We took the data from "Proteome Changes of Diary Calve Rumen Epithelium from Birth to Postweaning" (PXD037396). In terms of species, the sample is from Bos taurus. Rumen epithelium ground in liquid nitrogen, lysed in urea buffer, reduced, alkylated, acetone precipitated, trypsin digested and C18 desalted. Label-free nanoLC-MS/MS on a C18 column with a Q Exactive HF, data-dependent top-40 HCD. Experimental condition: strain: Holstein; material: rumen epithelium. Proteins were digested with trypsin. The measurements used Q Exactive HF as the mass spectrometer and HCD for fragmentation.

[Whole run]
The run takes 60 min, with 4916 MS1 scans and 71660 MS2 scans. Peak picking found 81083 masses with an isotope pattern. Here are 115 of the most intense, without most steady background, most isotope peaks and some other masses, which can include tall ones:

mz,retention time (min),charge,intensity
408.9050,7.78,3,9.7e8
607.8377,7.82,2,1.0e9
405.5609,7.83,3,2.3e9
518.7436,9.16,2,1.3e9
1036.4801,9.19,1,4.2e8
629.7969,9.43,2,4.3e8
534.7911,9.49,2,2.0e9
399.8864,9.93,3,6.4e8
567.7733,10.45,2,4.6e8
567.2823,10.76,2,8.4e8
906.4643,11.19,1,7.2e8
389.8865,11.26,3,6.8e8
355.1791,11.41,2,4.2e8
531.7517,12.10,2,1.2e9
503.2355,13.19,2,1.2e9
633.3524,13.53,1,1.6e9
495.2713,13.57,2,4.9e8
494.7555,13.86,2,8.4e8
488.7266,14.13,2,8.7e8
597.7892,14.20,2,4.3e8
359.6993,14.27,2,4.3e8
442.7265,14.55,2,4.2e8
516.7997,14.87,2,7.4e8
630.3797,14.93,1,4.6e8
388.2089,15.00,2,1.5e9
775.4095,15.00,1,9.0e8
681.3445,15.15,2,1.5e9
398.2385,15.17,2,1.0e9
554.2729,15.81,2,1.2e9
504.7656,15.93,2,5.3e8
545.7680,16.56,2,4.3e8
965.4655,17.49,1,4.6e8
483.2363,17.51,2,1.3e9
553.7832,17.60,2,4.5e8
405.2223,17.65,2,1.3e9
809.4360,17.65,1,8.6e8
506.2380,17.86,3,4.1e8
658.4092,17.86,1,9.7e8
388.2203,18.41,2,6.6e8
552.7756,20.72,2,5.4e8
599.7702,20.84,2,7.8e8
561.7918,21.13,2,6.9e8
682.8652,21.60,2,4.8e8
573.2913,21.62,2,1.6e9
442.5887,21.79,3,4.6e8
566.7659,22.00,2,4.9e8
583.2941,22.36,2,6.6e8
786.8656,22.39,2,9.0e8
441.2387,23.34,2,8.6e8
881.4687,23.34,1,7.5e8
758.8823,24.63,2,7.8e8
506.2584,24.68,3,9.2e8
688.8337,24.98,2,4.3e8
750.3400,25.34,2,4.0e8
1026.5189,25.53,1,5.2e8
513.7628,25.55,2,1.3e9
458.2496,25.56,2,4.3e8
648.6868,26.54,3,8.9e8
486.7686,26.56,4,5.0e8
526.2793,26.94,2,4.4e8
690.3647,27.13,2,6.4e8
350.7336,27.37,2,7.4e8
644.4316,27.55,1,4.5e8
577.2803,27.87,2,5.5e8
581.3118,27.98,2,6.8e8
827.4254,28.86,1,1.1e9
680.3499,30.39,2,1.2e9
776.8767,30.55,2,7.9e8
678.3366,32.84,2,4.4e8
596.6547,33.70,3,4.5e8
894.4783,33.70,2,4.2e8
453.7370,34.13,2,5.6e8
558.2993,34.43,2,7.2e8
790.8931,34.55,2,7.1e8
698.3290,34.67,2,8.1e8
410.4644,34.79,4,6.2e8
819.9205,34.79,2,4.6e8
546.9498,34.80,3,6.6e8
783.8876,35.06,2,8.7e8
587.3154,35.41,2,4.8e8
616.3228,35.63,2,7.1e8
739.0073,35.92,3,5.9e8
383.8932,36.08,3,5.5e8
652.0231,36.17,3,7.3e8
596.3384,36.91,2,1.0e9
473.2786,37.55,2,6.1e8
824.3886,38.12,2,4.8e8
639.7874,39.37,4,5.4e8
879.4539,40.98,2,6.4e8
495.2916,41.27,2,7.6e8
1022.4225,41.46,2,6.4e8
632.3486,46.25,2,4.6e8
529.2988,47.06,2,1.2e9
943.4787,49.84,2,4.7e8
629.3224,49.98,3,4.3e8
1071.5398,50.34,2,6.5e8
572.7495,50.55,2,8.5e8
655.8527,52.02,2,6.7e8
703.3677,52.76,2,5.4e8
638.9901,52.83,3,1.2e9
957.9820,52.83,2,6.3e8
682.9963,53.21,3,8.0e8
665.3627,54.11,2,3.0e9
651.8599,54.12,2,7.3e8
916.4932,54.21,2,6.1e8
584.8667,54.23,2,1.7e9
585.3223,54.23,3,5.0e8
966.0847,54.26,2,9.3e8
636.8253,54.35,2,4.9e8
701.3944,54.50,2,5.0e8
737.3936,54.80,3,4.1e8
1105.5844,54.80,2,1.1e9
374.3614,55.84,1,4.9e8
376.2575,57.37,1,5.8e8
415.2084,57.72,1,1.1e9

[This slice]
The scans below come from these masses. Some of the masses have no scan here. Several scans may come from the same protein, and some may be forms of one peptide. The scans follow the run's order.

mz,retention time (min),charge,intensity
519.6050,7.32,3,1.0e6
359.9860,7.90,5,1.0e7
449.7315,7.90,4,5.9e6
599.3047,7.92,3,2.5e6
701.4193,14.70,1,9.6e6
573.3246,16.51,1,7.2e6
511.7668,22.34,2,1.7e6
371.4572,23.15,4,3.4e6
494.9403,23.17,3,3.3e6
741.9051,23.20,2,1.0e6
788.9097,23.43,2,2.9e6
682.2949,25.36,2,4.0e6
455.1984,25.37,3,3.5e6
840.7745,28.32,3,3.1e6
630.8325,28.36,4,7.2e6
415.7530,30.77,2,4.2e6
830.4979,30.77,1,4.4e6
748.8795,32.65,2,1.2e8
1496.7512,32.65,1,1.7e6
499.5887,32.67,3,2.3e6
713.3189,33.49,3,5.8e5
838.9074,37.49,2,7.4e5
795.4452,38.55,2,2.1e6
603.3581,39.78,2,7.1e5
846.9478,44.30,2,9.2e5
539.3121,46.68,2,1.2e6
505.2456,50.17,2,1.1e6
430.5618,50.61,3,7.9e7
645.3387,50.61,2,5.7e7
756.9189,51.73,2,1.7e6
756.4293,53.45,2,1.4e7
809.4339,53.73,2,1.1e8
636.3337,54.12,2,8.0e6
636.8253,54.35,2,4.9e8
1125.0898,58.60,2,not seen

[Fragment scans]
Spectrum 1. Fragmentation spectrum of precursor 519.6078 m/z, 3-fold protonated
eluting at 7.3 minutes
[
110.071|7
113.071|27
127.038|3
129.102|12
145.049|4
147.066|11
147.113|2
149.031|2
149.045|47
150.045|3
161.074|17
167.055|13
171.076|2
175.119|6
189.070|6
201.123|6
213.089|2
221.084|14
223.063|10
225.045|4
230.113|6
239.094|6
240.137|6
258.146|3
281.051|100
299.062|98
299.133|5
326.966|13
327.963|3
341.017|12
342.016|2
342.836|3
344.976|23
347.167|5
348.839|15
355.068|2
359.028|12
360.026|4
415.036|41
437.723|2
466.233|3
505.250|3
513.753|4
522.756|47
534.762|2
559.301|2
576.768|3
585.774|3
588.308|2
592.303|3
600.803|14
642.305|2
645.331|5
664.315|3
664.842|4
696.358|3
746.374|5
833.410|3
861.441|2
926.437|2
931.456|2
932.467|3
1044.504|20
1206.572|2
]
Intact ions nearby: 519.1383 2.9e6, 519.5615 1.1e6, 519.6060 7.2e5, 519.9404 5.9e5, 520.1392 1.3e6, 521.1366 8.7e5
Matched peaks:
110.071 → imm. H
129.102 → y1-H2O
147.113 → y1
201.123 → a2
258.146 → y2-NH3
559.301 → y4
592.303 → y10-NH3²⁺
600.803 → y10²⁺
664.842 → y11²⁺
696.358 → y5
833.410 → y6
861.441 → b8
932.467 → y7
Best candidate: VEKPGNVHHHFQK
Match confidence: 0.85

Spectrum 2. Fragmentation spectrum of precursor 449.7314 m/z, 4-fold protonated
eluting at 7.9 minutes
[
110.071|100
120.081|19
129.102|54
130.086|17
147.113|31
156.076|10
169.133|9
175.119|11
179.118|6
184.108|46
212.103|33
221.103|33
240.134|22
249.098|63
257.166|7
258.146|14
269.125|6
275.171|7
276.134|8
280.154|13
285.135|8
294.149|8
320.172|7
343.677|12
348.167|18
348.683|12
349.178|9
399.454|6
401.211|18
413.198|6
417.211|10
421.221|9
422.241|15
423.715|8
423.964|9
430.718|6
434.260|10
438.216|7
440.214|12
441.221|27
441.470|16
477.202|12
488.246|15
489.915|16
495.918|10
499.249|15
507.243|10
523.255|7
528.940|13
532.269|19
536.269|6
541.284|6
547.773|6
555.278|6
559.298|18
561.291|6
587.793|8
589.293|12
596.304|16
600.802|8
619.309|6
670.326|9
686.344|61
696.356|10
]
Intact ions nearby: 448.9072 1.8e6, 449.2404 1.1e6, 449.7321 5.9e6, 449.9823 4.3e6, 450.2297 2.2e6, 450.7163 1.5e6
Matched peaks:
110.071 → imm. H
120.081 → imm. F
129.102 → y1-H2O
130.086 → y1-NH3
147.113 → y1
184.108 → a2
212.103 → b2
258.146 → y2-NH3
269.125 → internal-PGN
275.171 → y2
276.134 → internal-FQ
280.154 → y4²⁺
285.135 → internal-HF
294.149 → b3-NH3
348.683 → y5²⁺
417.211 → y6²⁺
421.221 → y14⁴⁺
422.241 → y3
423.715 → b8-H2O²⁺
440.214 → b4
495.918 → y12³⁺
528.940 → y13³⁺
541.284 → y4-H2O
559.298 → y4
561.291 → y14³⁺
596.304 → b5
600.802 → y10²⁺
619.309 → b11²⁺
696.356 → y5
Best candidate: NPVERPGNVHHHFQK
Match confidence: 0.99

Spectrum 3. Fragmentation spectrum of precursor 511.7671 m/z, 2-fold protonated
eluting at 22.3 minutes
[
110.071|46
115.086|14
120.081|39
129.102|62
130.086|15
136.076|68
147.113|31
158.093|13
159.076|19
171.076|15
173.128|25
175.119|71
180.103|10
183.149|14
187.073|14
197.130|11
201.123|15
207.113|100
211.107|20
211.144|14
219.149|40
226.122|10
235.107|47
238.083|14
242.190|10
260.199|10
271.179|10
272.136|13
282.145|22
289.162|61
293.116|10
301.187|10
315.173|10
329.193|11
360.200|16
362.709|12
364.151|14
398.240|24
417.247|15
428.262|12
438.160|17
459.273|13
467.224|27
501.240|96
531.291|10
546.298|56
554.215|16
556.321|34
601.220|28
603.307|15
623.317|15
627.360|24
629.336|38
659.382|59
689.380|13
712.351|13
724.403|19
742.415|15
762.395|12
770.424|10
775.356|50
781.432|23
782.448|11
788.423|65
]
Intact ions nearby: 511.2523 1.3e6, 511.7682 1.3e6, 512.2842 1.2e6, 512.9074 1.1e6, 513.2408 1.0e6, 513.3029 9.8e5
Matched peaks:
136.076 → imm. Y
158.093 → y1-NH3
175.119 → y1
207.113 → a2
235.107 → b2
272.136 → y2-NH3
289.162 → y2
360.200 → y3
364.151 → b3
459.273 → y4
546.298 → y5
659.382 → y6
770.424 → y7-H2O
788.423 → y7
Best candidate: AYELSVANR
Match confidence: 0.99

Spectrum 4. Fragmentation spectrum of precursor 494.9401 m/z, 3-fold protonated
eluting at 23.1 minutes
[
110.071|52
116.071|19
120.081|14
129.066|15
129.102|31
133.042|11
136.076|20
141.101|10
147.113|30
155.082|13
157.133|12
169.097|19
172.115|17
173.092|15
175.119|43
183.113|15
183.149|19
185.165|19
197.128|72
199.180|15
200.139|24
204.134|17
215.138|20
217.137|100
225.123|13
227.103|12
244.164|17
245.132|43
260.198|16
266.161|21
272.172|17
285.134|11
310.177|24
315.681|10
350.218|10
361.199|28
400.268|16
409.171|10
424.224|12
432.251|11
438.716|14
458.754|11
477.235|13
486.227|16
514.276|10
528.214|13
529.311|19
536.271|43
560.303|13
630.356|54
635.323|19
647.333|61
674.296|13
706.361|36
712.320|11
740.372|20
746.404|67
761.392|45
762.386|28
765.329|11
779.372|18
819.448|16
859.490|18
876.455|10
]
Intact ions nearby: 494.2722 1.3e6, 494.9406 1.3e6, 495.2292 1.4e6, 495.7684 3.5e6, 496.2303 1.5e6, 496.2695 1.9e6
Matched peaks:
110.071 → imm. H
120.081 → imm. F
175.119 → y1
185.165 → a2
272.172 → y2
315.681 → y5²⁺
350.218 → b3
400.268 → y3
424.224 → y10³⁺
529.311 → y4
630.356 → y5
740.372 → b6
Best candidate: VLHFNEITEKPR
Match confidence: 0.99

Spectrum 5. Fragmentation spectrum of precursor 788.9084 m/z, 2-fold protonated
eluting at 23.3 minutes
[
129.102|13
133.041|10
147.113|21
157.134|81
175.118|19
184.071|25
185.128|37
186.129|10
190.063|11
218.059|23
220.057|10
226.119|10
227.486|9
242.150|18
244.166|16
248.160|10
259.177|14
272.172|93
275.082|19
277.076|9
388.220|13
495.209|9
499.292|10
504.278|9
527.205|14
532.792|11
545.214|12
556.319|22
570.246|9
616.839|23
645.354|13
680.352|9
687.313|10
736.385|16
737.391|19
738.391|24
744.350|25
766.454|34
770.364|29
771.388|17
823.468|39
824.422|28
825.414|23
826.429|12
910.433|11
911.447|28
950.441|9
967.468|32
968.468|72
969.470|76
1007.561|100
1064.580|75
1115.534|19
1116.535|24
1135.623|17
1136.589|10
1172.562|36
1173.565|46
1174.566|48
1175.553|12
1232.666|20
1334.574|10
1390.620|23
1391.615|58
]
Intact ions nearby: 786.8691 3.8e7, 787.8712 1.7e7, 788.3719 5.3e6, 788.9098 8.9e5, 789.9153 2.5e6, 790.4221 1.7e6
Matched peaks:
175.118 → y1
226.119 → internal-GPA
499.292 → y5
504.278 → y11²⁺
532.792 → y12²⁺
556.319 → y6
570.246 → b7
616.839 → y14²⁺
645.354 → y15²⁺
766.454 → y8
823.468 → y9
1007.561 → y11
1064.580 → y12
1135.623 → y13
1175.553 → b14
1232.666 → y14
Best candidate: GETGPAGP[Oxidation]AGPIGPVGAR
Match confidence: 0.75

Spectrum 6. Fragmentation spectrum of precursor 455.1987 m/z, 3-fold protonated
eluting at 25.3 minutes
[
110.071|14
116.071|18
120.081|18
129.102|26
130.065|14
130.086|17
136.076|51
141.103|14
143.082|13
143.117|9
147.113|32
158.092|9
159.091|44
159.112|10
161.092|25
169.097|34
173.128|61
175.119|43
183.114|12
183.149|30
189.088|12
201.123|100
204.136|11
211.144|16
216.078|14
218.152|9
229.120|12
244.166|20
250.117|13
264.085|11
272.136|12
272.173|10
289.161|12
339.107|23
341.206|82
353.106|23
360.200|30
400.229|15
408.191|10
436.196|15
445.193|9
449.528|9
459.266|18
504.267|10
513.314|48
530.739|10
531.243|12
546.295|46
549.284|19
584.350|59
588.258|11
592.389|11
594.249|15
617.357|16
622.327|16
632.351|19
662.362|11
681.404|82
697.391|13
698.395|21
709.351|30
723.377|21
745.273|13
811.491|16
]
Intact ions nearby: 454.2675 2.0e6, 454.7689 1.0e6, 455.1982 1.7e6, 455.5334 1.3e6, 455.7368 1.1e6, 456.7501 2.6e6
Against scan 3, the neutral mass is about 341.05 Da heavier. Shared peaks include that scan's y1, y2, y3, y4 and y5.
Matched peaks:
136.076 → imm. Y
158.092 → y1-NH3
161.092 → a2
175.119 → y1
189.088 → b2
272.136 → y2-NH3
289.161 → y2
360.200 → y3
449.528 → p-NH3³⁺
459.266 → y4
530.739 → y9²⁺
531.243 → y9²⁺ isotope
546.295 → y5
588.258 → y10²⁺
Best candidate: STDAYELSVANR, carrying a calcium ion in place of two protons (+37.947 Da) at an undetermined site
Match confidence: 0.90

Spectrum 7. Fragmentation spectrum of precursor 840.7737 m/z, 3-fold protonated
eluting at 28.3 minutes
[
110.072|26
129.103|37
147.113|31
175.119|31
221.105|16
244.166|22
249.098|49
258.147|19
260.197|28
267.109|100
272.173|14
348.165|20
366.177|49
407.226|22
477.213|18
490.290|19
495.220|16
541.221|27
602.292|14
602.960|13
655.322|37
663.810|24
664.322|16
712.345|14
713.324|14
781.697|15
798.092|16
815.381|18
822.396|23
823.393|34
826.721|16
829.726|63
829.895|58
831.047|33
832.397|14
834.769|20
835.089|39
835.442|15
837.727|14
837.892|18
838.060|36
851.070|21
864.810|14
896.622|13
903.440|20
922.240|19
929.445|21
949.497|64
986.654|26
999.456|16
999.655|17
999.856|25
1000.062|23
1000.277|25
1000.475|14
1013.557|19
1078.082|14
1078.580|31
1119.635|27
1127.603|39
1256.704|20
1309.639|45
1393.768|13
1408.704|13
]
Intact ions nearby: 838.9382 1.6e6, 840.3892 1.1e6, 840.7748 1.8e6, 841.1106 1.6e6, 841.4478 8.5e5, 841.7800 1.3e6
Matched peaks:
110.072 → imm. H
129.103 → y1-H2O
147.113 → y1
249.098 → b2-H2O
258.147 → internal-EK
260.197 → y2
267.109 → b2
348.165 → b3-H2O
366.177 → b3
477.213 → b4-H2O
490.290 → y4
495.220 → b4
829.895 → b14-H2O²⁺
834.769 → p-H2O³⁺
835.089 → p-NH3³⁺
949.497 → y16²⁺
1013.557 → y17²⁺
1078.082 → y18²⁺
1078.580 → y18²⁺ isotope
1119.635 → y9
1127.603 → y19²⁺
1256.704 → y10
1393.768 → y11
Best candidate: EHVEKPGNVHHHFQQLLTELK
Match confidence: 0.99

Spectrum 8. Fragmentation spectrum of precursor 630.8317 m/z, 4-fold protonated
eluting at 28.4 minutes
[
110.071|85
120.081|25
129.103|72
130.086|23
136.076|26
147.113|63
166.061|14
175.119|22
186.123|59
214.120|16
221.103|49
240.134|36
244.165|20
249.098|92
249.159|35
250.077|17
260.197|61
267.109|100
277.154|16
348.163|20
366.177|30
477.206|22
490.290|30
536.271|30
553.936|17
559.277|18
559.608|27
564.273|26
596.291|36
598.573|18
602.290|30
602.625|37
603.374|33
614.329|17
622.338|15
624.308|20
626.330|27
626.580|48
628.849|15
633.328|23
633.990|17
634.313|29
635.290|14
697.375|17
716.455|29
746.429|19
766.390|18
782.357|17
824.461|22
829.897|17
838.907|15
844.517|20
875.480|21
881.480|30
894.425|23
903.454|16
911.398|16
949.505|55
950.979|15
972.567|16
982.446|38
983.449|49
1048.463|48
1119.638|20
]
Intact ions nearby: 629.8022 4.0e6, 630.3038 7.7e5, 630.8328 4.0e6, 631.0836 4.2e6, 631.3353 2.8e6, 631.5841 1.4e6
The same neutral mass as scan 7, at another charge and at about the same time. Recurring here: that scan's b2, b3, y1, y2, y4, y9 and y16²⁺.
Matched peaks:
110.071 → imm. H
120.081 → imm. F
129.103 → y1-H2O
130.086 → y1-NH3
147.113 → y1
186.123 → internal-NV-CO
214.120 → internal-NV
249.098 → b2-H2O
260.197 → y2
267.109 → b2
348.163 → b3-H2O
366.177 → b3
477.206 → b4-H2O
490.290 → y4
559.608 → b14³⁺
564.273 → b10²⁺
598.573 → y20⁴⁺
602.290 → b15³⁺
602.625 → b15³⁺ isotope
603.374 → y5
624.308 → b11-NH3²⁺
626.330 → p-H2O⁴⁺
626.580 → p-NH3⁴⁺
628.849 → y10²⁺
633.328 → y16³⁺
697.375 → y11²⁺
716.455 → y6
829.897 → b14-H2O²⁺
838.907 → b14²⁺
844.517 → y7
894.425 → b15-NH3²⁺
949.505 → y16²⁺
950.979 → b16-NH3²⁺
972.567 → y8
1119.638 → y9
Best candidate: EHVEKPGNVHHHFQQLLTELK
Match confidence: 0.99

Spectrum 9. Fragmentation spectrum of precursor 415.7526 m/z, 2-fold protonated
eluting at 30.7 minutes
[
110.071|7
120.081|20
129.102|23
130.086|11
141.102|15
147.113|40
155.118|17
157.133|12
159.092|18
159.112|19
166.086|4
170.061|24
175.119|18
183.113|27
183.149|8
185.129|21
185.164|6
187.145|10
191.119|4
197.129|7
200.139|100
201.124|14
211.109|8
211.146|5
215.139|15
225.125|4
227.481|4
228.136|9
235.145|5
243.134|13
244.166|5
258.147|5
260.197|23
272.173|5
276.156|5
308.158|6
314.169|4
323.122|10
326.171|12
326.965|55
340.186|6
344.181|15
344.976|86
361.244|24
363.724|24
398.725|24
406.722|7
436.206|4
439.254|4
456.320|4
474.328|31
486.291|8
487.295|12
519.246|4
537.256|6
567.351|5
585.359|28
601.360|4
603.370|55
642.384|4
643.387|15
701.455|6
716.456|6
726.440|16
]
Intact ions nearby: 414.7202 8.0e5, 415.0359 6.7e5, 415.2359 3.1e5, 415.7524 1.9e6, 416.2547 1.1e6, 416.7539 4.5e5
Matched peaks:
129.102 → y1-H2O
130.086 → y1-NH3
147.113 → y1
200.139 → a2
211.109 → b2-NH3
228.136 → b2
260.197 → y2
326.171 → internal-ELT-H2O
344.181 → internal-ELT
361.244 → y3
456.320 → y4-H2O
474.328 → y4
585.359 → y5-H2O
603.370 → y5
716.456 → y6
Best candidate: NIELTLK
Match confidence: 0.99

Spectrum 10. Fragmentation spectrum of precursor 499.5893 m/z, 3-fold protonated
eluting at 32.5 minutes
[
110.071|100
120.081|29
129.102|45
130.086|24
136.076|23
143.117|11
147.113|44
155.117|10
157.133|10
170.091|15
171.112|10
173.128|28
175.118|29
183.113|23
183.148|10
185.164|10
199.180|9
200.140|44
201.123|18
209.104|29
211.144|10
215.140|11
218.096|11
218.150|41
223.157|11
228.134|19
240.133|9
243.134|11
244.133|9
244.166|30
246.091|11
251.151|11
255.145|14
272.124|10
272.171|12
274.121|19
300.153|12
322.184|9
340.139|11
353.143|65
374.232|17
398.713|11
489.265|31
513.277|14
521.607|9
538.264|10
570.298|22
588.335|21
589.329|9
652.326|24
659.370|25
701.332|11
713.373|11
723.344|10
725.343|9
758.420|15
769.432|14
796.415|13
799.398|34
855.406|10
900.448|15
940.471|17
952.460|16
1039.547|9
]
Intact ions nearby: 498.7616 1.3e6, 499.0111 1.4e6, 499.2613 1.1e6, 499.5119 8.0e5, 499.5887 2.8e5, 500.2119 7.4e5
Matched peaks:
175.118 → y1
255.145 → y2-NH3
272.171 → y2
513.277 → y5
570.298 → y6
701.332 → y7
796.415 → b9
855.406 → y9
952.460 → y10
Best candidate: STGISVPGPMGPSGPR
Match confidence: 0.90

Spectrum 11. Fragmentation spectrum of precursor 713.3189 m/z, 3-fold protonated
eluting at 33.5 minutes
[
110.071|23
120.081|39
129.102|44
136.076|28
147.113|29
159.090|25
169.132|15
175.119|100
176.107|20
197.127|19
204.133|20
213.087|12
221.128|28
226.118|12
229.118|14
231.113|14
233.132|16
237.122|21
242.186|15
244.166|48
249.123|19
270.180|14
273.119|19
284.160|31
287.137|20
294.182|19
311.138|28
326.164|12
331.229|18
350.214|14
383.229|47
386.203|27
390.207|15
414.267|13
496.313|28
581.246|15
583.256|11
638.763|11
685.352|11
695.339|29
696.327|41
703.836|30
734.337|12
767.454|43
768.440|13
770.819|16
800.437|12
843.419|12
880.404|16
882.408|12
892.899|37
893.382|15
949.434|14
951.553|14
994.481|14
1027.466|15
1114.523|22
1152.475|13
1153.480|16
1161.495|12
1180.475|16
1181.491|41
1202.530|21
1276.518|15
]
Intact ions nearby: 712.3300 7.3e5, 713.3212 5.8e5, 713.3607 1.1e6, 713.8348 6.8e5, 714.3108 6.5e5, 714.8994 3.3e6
Matched peaks:
110.071 → imm. H
120.081 → imm. F
129.102 → y1-H2O
136.076 → imm. Y
147.113 → y1
159.090 → imm. W
204.133 → y2
221.128 → a2
231.113 → b2-H2O
249.123 → b2
390.207 → y3
581.246 → y11²⁺
638.763 → y12²⁺
770.819 → y14²⁺
843.419 → y8
1161.495 → y11
1276.518 → y12
Best candidate: FTYSVTYDGC[Carbamidomethyl]TSHTGAWGK
Match confidence: 0.90

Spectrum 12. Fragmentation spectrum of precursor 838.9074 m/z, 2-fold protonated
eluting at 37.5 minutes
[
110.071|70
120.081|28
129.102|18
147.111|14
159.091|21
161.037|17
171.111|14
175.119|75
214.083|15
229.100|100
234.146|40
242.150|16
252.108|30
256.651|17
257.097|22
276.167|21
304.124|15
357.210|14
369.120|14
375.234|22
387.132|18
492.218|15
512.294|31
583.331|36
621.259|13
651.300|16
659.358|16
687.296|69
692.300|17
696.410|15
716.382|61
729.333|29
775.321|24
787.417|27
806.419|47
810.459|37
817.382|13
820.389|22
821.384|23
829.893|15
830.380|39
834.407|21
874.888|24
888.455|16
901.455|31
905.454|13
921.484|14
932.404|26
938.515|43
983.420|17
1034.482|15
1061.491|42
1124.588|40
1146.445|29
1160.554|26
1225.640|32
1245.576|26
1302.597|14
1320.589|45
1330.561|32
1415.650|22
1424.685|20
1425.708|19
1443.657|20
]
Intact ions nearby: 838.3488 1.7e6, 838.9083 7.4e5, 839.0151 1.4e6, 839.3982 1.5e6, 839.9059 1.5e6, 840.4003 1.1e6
Matched peaks:
110.071 → imm. H
120.081 → imm. F
159.091 → imm. W
175.119 → y1
583.331 → y5
696.410 → y6
810.459 → y7
829.893 → p-NH3²⁺
921.484 → y8-NH3
938.515 → y8
1124.588 → y9
1225.640 → y10
1424.685 → y12-NH3
Best candidate: FSSETWQNLGTLHR via the M+1 peak
Match confidence: 0.90

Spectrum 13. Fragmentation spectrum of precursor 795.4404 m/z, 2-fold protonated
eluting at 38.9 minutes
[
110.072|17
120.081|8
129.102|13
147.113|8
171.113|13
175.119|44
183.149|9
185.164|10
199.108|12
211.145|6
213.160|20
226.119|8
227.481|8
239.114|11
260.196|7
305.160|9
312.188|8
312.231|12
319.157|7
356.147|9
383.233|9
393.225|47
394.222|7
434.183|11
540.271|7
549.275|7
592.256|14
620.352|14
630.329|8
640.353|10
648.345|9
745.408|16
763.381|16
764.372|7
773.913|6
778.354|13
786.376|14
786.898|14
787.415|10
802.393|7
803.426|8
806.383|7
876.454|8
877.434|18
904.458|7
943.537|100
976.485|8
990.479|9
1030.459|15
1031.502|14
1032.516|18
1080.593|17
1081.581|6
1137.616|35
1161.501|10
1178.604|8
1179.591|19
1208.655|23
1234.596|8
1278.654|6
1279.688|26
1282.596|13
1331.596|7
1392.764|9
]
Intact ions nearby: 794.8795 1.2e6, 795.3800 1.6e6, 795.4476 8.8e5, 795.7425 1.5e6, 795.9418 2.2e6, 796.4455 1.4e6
Matched peaks:
120.081 → imm. F
175.119 → y1
185.164 → a2
213.160 → b2
312.231 → b3
786.376 → y9-NH3
904.458 → y10
1032.516 → y12
1179.591 → y13
1278.654 → y14
Best candidate: LVVVFGATGAQ[Deamidated]GGSVAR
Match confidence: 0.60

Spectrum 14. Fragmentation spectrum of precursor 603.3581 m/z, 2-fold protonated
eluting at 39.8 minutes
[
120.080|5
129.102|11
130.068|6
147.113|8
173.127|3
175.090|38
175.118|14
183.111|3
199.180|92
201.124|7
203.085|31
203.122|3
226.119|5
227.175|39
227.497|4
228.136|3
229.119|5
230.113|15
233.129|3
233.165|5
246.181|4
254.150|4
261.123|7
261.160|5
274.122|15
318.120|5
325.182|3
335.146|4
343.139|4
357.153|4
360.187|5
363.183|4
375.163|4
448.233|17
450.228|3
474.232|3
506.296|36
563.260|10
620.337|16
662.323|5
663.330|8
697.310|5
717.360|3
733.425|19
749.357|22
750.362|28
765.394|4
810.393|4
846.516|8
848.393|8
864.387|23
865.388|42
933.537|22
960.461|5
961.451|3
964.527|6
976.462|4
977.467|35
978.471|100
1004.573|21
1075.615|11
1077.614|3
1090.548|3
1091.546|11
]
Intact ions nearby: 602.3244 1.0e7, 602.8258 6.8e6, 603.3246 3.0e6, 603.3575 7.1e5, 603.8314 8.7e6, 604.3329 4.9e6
Matched peaks:
120.080 → imm. F
129.102 → y1-H2O
147.113 → y1
363.183 → y3
964.527 → y8
1077.614 → y9
Best candidate: KLFLEIVSEK
Match confidence: 0.65
Likely interfering peptide: IILDSVDLC[Carbamidomethyl]R (2+, m/z 602.32): y1 175.118, b2 227.175, y3 448.233, y4 563.260, y6 749.357, y7 864.387, y8 977.467

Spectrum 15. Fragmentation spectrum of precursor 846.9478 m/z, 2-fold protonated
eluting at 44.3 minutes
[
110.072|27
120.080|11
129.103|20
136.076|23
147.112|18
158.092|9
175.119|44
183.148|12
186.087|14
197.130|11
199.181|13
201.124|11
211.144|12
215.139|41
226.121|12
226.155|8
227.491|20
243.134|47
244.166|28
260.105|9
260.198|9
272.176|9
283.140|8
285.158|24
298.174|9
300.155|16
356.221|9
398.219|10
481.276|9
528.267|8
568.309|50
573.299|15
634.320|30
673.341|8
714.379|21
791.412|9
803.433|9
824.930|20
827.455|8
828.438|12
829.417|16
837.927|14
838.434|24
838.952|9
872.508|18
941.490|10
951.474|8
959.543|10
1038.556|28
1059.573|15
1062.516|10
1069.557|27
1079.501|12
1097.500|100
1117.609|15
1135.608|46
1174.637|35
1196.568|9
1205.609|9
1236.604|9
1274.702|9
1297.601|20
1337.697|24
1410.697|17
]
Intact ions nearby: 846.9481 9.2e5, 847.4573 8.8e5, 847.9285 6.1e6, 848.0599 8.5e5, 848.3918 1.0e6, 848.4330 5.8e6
Matched peaks:
129.103 → y1-H2O
136.076 → imm. Y
147.112 → y1
215.139 → a2
243.134 → b2
260.198 → y2
356.221 → b3
838.434 → p-NH3²⁺
872.508 → y8
959.543 → y9
1117.609 → y11
1174.637 → y12
1337.697 → y13
Best candidate: ELLYGGTSPTAETILK
Match confidence: 0.90

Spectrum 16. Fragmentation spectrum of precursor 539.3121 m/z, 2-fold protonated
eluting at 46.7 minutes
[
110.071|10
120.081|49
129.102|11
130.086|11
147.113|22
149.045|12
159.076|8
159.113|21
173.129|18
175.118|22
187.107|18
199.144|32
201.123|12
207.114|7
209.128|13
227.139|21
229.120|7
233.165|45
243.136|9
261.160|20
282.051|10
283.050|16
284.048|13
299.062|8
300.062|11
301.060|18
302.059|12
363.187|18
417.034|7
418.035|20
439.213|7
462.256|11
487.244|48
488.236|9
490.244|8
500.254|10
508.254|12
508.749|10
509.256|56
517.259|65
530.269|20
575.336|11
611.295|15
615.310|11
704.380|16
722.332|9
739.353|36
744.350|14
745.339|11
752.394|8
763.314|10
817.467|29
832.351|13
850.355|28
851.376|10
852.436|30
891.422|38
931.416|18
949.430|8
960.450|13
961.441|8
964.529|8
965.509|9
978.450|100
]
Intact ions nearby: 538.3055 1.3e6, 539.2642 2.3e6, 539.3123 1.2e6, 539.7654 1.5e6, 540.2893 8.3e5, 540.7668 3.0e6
Matched peaks:
120.081 → imm. F
129.102 → y1-H2O
130.086 → y1-NH3
147.113 → y1
233.165 → a2
261.160 → b2
363.187 → y3
462.256 → y4
575.336 → y5
704.380 → y6
817.467 → y7
964.529 → y8
Best candidate: LFLEIVSEK
Match confidence: 0.99

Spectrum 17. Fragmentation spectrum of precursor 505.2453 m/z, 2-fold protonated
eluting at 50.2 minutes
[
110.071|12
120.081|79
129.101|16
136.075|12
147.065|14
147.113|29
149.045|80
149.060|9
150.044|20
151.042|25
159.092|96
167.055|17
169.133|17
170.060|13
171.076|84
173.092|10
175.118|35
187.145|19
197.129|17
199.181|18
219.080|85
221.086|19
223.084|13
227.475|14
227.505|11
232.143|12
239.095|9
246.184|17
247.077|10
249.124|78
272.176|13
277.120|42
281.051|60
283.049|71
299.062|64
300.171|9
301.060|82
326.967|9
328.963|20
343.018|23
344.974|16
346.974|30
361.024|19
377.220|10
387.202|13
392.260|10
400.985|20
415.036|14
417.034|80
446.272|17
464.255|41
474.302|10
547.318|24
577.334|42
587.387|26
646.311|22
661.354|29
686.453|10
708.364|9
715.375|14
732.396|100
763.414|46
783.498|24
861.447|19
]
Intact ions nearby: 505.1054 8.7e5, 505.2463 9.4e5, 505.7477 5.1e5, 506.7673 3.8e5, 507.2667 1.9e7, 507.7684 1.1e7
Matched peaks:
129.101 → y1-H2O
147.113 → y1
159.092 → imm. W
219.080 → a2
246.184 → y2
247.077 → b2
377.220 → y3
464.255 → y4
577.334 → y5
763.414 → y6
Best candidate: DMWLSMVK
Match confidence: 0.99

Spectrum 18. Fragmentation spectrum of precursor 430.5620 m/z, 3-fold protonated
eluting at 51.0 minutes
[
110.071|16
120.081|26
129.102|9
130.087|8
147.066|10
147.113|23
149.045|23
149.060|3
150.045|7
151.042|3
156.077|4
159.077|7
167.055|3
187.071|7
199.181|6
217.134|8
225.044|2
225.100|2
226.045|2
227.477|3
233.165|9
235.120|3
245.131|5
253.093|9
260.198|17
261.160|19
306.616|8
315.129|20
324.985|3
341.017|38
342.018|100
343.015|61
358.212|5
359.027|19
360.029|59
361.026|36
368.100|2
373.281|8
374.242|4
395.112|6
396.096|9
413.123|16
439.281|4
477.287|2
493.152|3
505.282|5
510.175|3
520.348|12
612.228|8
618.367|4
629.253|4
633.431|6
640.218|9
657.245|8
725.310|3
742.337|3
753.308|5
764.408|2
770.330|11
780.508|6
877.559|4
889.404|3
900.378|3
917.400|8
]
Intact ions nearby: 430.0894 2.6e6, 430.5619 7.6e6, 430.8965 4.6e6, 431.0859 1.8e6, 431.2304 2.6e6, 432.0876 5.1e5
Matched peaks:
110.071 → imm. H
120.081 → imm. F
129.102 → y1-H2O
130.087 → y1-NH3
147.113 → y1
260.198 → y2
358.212 → internal-PFL
373.281 → y3
374.242 → internal-LFL
395.112 → b3-H2O
413.123 → b3
439.281 → y7²⁺
505.282 → internal-PFLF
510.175 → b4
520.348 → y4
618.367 → internal-PFLFL
629.253 → a5
633.431 → y5
657.245 → b5
742.337 → a6
770.330 → b6
780.508 → y6
877.559 → y7
889.404 → a7
917.400 → b7
Best candidate: C[Carbamidomethyl]DHPFLFLIK
Match confidence: 0.99

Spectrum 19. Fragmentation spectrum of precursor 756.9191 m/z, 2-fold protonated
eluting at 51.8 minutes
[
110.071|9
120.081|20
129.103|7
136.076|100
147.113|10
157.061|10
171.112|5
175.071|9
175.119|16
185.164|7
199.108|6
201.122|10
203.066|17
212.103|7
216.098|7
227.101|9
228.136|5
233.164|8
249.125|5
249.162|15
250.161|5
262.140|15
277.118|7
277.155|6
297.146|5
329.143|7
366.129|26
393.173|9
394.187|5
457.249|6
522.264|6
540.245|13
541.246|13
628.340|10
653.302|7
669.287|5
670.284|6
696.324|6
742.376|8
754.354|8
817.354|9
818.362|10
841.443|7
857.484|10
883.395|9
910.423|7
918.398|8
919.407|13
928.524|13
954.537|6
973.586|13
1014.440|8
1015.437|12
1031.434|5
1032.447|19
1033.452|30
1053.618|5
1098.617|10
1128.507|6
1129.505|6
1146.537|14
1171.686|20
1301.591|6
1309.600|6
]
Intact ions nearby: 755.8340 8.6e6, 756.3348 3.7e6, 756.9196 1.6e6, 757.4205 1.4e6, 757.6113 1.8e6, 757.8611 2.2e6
Matched peaks:
120.081 → imm. F
129.103 → y1-H2O
136.076 → imm. Y
147.113 → y1
157.061 → b2-H2O
175.071 → b2
277.155 → y2-NH3
329.143 → b4-H2O
457.249 → y3
742.376 → y6
841.443 → y7
954.537 → y8
Best candidate: SSTALVLVN[Deamidated]AVYFK
Match confidence: 0.70

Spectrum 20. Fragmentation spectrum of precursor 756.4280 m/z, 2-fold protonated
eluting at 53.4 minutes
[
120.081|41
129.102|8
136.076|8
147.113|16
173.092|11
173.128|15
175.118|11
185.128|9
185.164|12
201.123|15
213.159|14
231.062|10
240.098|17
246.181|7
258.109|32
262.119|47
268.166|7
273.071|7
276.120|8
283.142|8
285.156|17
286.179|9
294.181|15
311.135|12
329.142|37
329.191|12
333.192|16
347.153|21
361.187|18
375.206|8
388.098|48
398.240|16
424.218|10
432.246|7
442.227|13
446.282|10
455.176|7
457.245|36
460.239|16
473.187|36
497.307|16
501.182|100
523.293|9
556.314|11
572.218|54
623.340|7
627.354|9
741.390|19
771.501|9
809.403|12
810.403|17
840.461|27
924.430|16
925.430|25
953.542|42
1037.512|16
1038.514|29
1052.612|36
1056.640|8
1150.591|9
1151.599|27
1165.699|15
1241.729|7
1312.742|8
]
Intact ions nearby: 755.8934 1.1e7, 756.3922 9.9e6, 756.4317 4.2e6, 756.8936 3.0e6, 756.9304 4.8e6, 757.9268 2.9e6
Matched peaks:
120.081 → imm. F
129.102 → y1-H2O
136.076 → imm. Y
147.113 → y1
258.109 → b3-H2O
276.120 → b3
285.156 → internal-VNA
294.181 → y2
329.142 → b4-H2O
347.153 → b4
398.240 → internal-LVNA
432.246 → a5
442.227 → b5-H2O
457.245 → y3
460.239 → b5
556.314 → y4
627.354 → y5
741.390 → y6
840.461 → y7
953.542 → y8
1052.612 → y9
1165.699 → y10
Best candidate: SSTALVLVNAVYFK
Match confidence: 0.99
Likely interfering peptide: GGFVLLDGETFEVK (2+, m/z 755.89): y2 246.181, b3 262.119, b4 361.187, y5 623.340, y7 809.403, y8 924.430, y9 1037.512, y10 1150.591

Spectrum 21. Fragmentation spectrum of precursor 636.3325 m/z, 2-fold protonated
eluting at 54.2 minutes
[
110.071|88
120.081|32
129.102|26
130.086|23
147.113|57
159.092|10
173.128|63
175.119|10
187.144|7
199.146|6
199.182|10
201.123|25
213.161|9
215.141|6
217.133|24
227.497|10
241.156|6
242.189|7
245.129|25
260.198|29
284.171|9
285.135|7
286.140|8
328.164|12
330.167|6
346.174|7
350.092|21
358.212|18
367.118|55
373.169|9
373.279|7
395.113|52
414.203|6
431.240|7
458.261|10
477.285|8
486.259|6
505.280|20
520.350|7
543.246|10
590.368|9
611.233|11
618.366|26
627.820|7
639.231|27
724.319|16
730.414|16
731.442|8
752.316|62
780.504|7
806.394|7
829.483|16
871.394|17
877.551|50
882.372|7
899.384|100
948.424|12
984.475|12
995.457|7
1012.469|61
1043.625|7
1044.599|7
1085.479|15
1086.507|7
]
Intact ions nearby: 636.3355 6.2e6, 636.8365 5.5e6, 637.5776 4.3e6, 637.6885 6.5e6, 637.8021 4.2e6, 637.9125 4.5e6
Relative to scan 18, the neutral mass is about 18.01 Da lighter. Recurring here: that scan's y1, y2, y3, y4, y6 and y7. Shifted by that mass: scan 18's b3 to 395.113, b5 to 639.231, b6 to 752.316, b7 to 899.384.
Matched peaks:
110.071 → imm. H
120.081 → imm. F
129.102 → y1-H2O
130.086 → y1-NH3
147.113 → y1
217.133 → internal-PF-CO
245.129 → internal-PF
260.198 → y2
358.212 → internal-PFL
367.118 → a3
373.279 → y3
395.113 → b3
505.280 → internal-PFLF
520.350 → y4
618.366 → internal-PFLFL
627.820 → p-NH3²⁺
639.231 → b5
724.319 → a6
731.442 → internal-PFLFLI
752.316 → b6
780.504 → y6
871.394 → a7
877.551 → y7
899.384 → b7
984.475 → a8
1012.469 → b8
Best candidate: C[Carbamidomethyl]D[Dehydrated]HPFLFLIK
Match confidence: 0.90

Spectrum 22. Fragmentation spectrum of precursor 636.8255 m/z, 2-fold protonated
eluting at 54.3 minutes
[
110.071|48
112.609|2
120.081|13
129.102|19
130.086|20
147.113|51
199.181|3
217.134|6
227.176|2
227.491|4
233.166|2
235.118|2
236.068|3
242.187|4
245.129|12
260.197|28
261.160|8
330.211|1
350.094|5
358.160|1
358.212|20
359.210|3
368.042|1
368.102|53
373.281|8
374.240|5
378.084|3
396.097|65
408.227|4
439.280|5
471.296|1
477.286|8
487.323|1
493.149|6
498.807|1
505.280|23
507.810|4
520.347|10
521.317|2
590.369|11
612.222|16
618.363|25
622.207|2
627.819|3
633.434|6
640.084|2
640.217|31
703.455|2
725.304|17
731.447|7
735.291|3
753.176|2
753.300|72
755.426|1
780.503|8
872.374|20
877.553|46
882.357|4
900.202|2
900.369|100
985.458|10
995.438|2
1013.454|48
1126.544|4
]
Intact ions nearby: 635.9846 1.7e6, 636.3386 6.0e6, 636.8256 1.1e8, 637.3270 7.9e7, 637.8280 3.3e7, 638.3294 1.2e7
Compared with scan 18, the neutral mass is about 17.03 Da lighter. Shared peaks include scan 18's y1, y2, y3, y4, y5, y6, y7 and y7²⁺. Shifted by that mass: scan 18's b3 to 396.097, b4 to 493.149, b5 to 640.217, b6 to 753.300, b7 to 900.369.
Matched peaks:
110.071 → imm. H
120.081 → imm. F
129.102 → y1-H2O
130.086 → y1-NH3
147.113 → y1
199.181 → internal-LI-CO
217.134 → internal-PF-CO
227.176 → internal-LI
233.166 → internal-FL-CO
235.118 → internal-HP
242.187 → y2-H2O
245.129 → internal-PF
260.197 → y2
261.160 → internal-FL
358.212 → internal-PFL
368.102 → a3
373.281 → y3
378.084 → b3-H2O
396.097 → b3
408.227 → internal-FLF
439.280 → y7²⁺
493.149 → b4
505.280 → internal-PFLF
507.810 → y8²⁺
520.347 → y4
612.222 → a5
618.363 → internal-PFLFL
622.207 → b5-H2O
627.819 → p-H2O²⁺
633.434 → y5
640.217 → b5
725.304 → a6
731.447 → internal-PFLFLI
735.291 → b6-H2O
753.300 → b6
780.503 → y6
872.374 → a7
877.553 → y7
882.357 → b7-H2O
900.369 → b7
985.458 → a8
995.438 → b8-H2O
1013.454 → b8
1126.544 → b9
Best candidate: C[Pyro-carbamidomethyl]DHPFLFLIK
Match confidence: 0.75

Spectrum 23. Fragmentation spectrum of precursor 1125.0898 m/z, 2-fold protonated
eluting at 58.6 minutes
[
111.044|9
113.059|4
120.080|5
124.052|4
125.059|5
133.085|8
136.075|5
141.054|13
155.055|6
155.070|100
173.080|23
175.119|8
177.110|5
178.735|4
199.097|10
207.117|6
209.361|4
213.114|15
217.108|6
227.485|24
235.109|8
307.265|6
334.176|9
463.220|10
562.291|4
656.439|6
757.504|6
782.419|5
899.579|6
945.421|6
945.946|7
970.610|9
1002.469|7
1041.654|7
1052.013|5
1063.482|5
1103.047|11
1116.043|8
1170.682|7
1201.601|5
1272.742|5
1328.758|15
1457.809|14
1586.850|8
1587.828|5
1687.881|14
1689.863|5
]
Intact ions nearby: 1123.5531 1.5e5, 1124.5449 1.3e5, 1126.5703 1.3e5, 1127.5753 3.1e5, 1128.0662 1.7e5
Matched peaks:
120.080 → imm. F
175.119 → y1
207.117 → a2
235.109 → b2
334.176 → b3
463.220 → b4
562.291 → b5
656.439 → y6
757.504 → y7
899.579 → y9
970.610 → y10
1041.654 → y11
1170.682 → y12
1328.758 → y14
1457.809 → y15
1586.850 → y16
1687.881 → y17
Best candidate: SFVEVTEEGTEAAAATGVVIIR
Match confidence: 0.99

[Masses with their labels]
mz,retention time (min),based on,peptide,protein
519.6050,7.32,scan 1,VEKPGNVHHHFQK,Serpin family B member 4 (G3X8C3)
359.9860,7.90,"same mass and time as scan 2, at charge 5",NPVERPGNVHHHFQK,a variant or close relative of Serpin family B member 4 (G3X8C3)
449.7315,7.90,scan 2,NPVERPGNVHHHFQK,a variant or close relative of Serpin family B member 4 (G3X8C3)
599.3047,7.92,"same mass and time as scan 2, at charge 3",NPVERPGNVHHHFQK,a variant or close relative of Serpin family B member 4 (G3X8C3)
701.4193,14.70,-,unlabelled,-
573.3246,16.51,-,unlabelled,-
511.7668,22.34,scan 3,AYELSVANR,Serpin family B member 4 (G3X8C3)
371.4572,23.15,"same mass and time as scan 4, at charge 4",VLHFNEITEKPR,a variant or close relative of Serpin family B member 4 (G3X8C3)
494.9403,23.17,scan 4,VLHFNEITEKPR,a variant or close relative of Serpin family B member 4 (G3X8C3)
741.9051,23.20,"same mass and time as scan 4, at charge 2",VLHFNEITEKPR,a variant or close relative of Serpin family B member 4 (G3X8C3)
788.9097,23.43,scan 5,GETGPAGP[Oxidation]AGPIGPVGAR (uncertain),"COL1A1, if the peptide is right"
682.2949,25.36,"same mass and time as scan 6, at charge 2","STDAYELSVANR plus a calcium ion in place of two protons (+37.947 Da), site not determined",Serpin family B member 4 (G3X8C3)
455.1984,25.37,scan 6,STDAYELSVANR with a calcium ion in place of two protons (+37.947 Da); the site is not settled,Serpin family B member 4 (G3X8C3)
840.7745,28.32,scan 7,EHVEKPGNVHHHFQQLLTELK,a variant or close relative of Serpin family B member 4 (G3X8C3)
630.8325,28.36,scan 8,EHVEKPGNVHHHFQQLLTELK,a variant or close relative of Serpin family B member 4 (G3X8C3)
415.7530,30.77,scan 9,NIELTLK,NMRAL1
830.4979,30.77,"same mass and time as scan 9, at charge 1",NIELTLK,NMRAL1
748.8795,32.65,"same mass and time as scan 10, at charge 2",STGISVPGPMGPSGPR,COL1A1
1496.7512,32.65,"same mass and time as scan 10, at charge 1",STGISVPGPMGPSGPR,COL1A1
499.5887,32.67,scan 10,STGISVPGPMGPSGPR,COL1A1
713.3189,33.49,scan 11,FTYSVTYDGC[Carbamidomethyl]TSHTGAWGK,COL1A1
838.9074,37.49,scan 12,FSSETWQNLGTLHR via the M+1 peak,ABHD14B
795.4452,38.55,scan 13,LVVVFGATGAQ[Deamidated]GGSVAR (uncertain),"NMRAL1, if the peptide is right"
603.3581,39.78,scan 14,KLFLEIVSEK (uncertain),"ABHD6, if the peptide is right"
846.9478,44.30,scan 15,ELLYGGTSPTAETILK,STAU1
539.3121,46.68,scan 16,LFLEIVSEK,ABHD6
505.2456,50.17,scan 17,DMWLSMVK,ABHD6
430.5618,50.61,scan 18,C[Carbamidomethyl]DHPFLFLIK,Serpin family B member 4 (G3X8C3)
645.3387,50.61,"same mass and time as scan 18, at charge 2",C[Carbamidomethyl]DHPFLFLIK,Serpin family B member 4 (G3X8C3)
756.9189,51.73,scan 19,SSTALVLVN[Deamidated]AVYFK (uncertain),"Serpin family B member 4 (G3X8C3), if the peptide is right"
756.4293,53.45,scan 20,SSTALVLVNAVYFK,Serpin family B member 4 (G3X8C3)
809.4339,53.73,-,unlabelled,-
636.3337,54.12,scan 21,C[Carbamidomethyl]D[Dehydrated]HPFLFLIK,Serpin family B member 4 (G3X8C3)
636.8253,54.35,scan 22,C[Pyro-carbamidomethyl]DHPFLFLIK (uncertain),"Serpin family B member 4 (G3X8C3), if the peptide is right"
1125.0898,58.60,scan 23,SFVEVTEEGTEAAAATGVVIIR,a variant or close relative of Serpin family B member 4 (G3X8C3)

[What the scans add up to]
- Scans 1, 2, 3, 4, 6, 7, 8, 18, 20, 21 and 23: 9 peptides of Serpin family B member 4 (LOC107131803, G3X8C3) or of its close relatives. Scans 19 and 22 may belong here too.
- Scans 10 and 11: 2 peptides of Collagen alpha-1(I) chain (COL1A1, P02453). These scans cover residues 171-186 and 1405-1423 of its 1463 residues. Scan 5 may belong here too.
- Scans 16 and 17: 2 peptides of Monoacylglycerol lipase ABHD6 (ABHD6, Q1LZ86). These scans cover residues 85-92 and 246-254 of its 337 residues. Scan 14 may belong here too.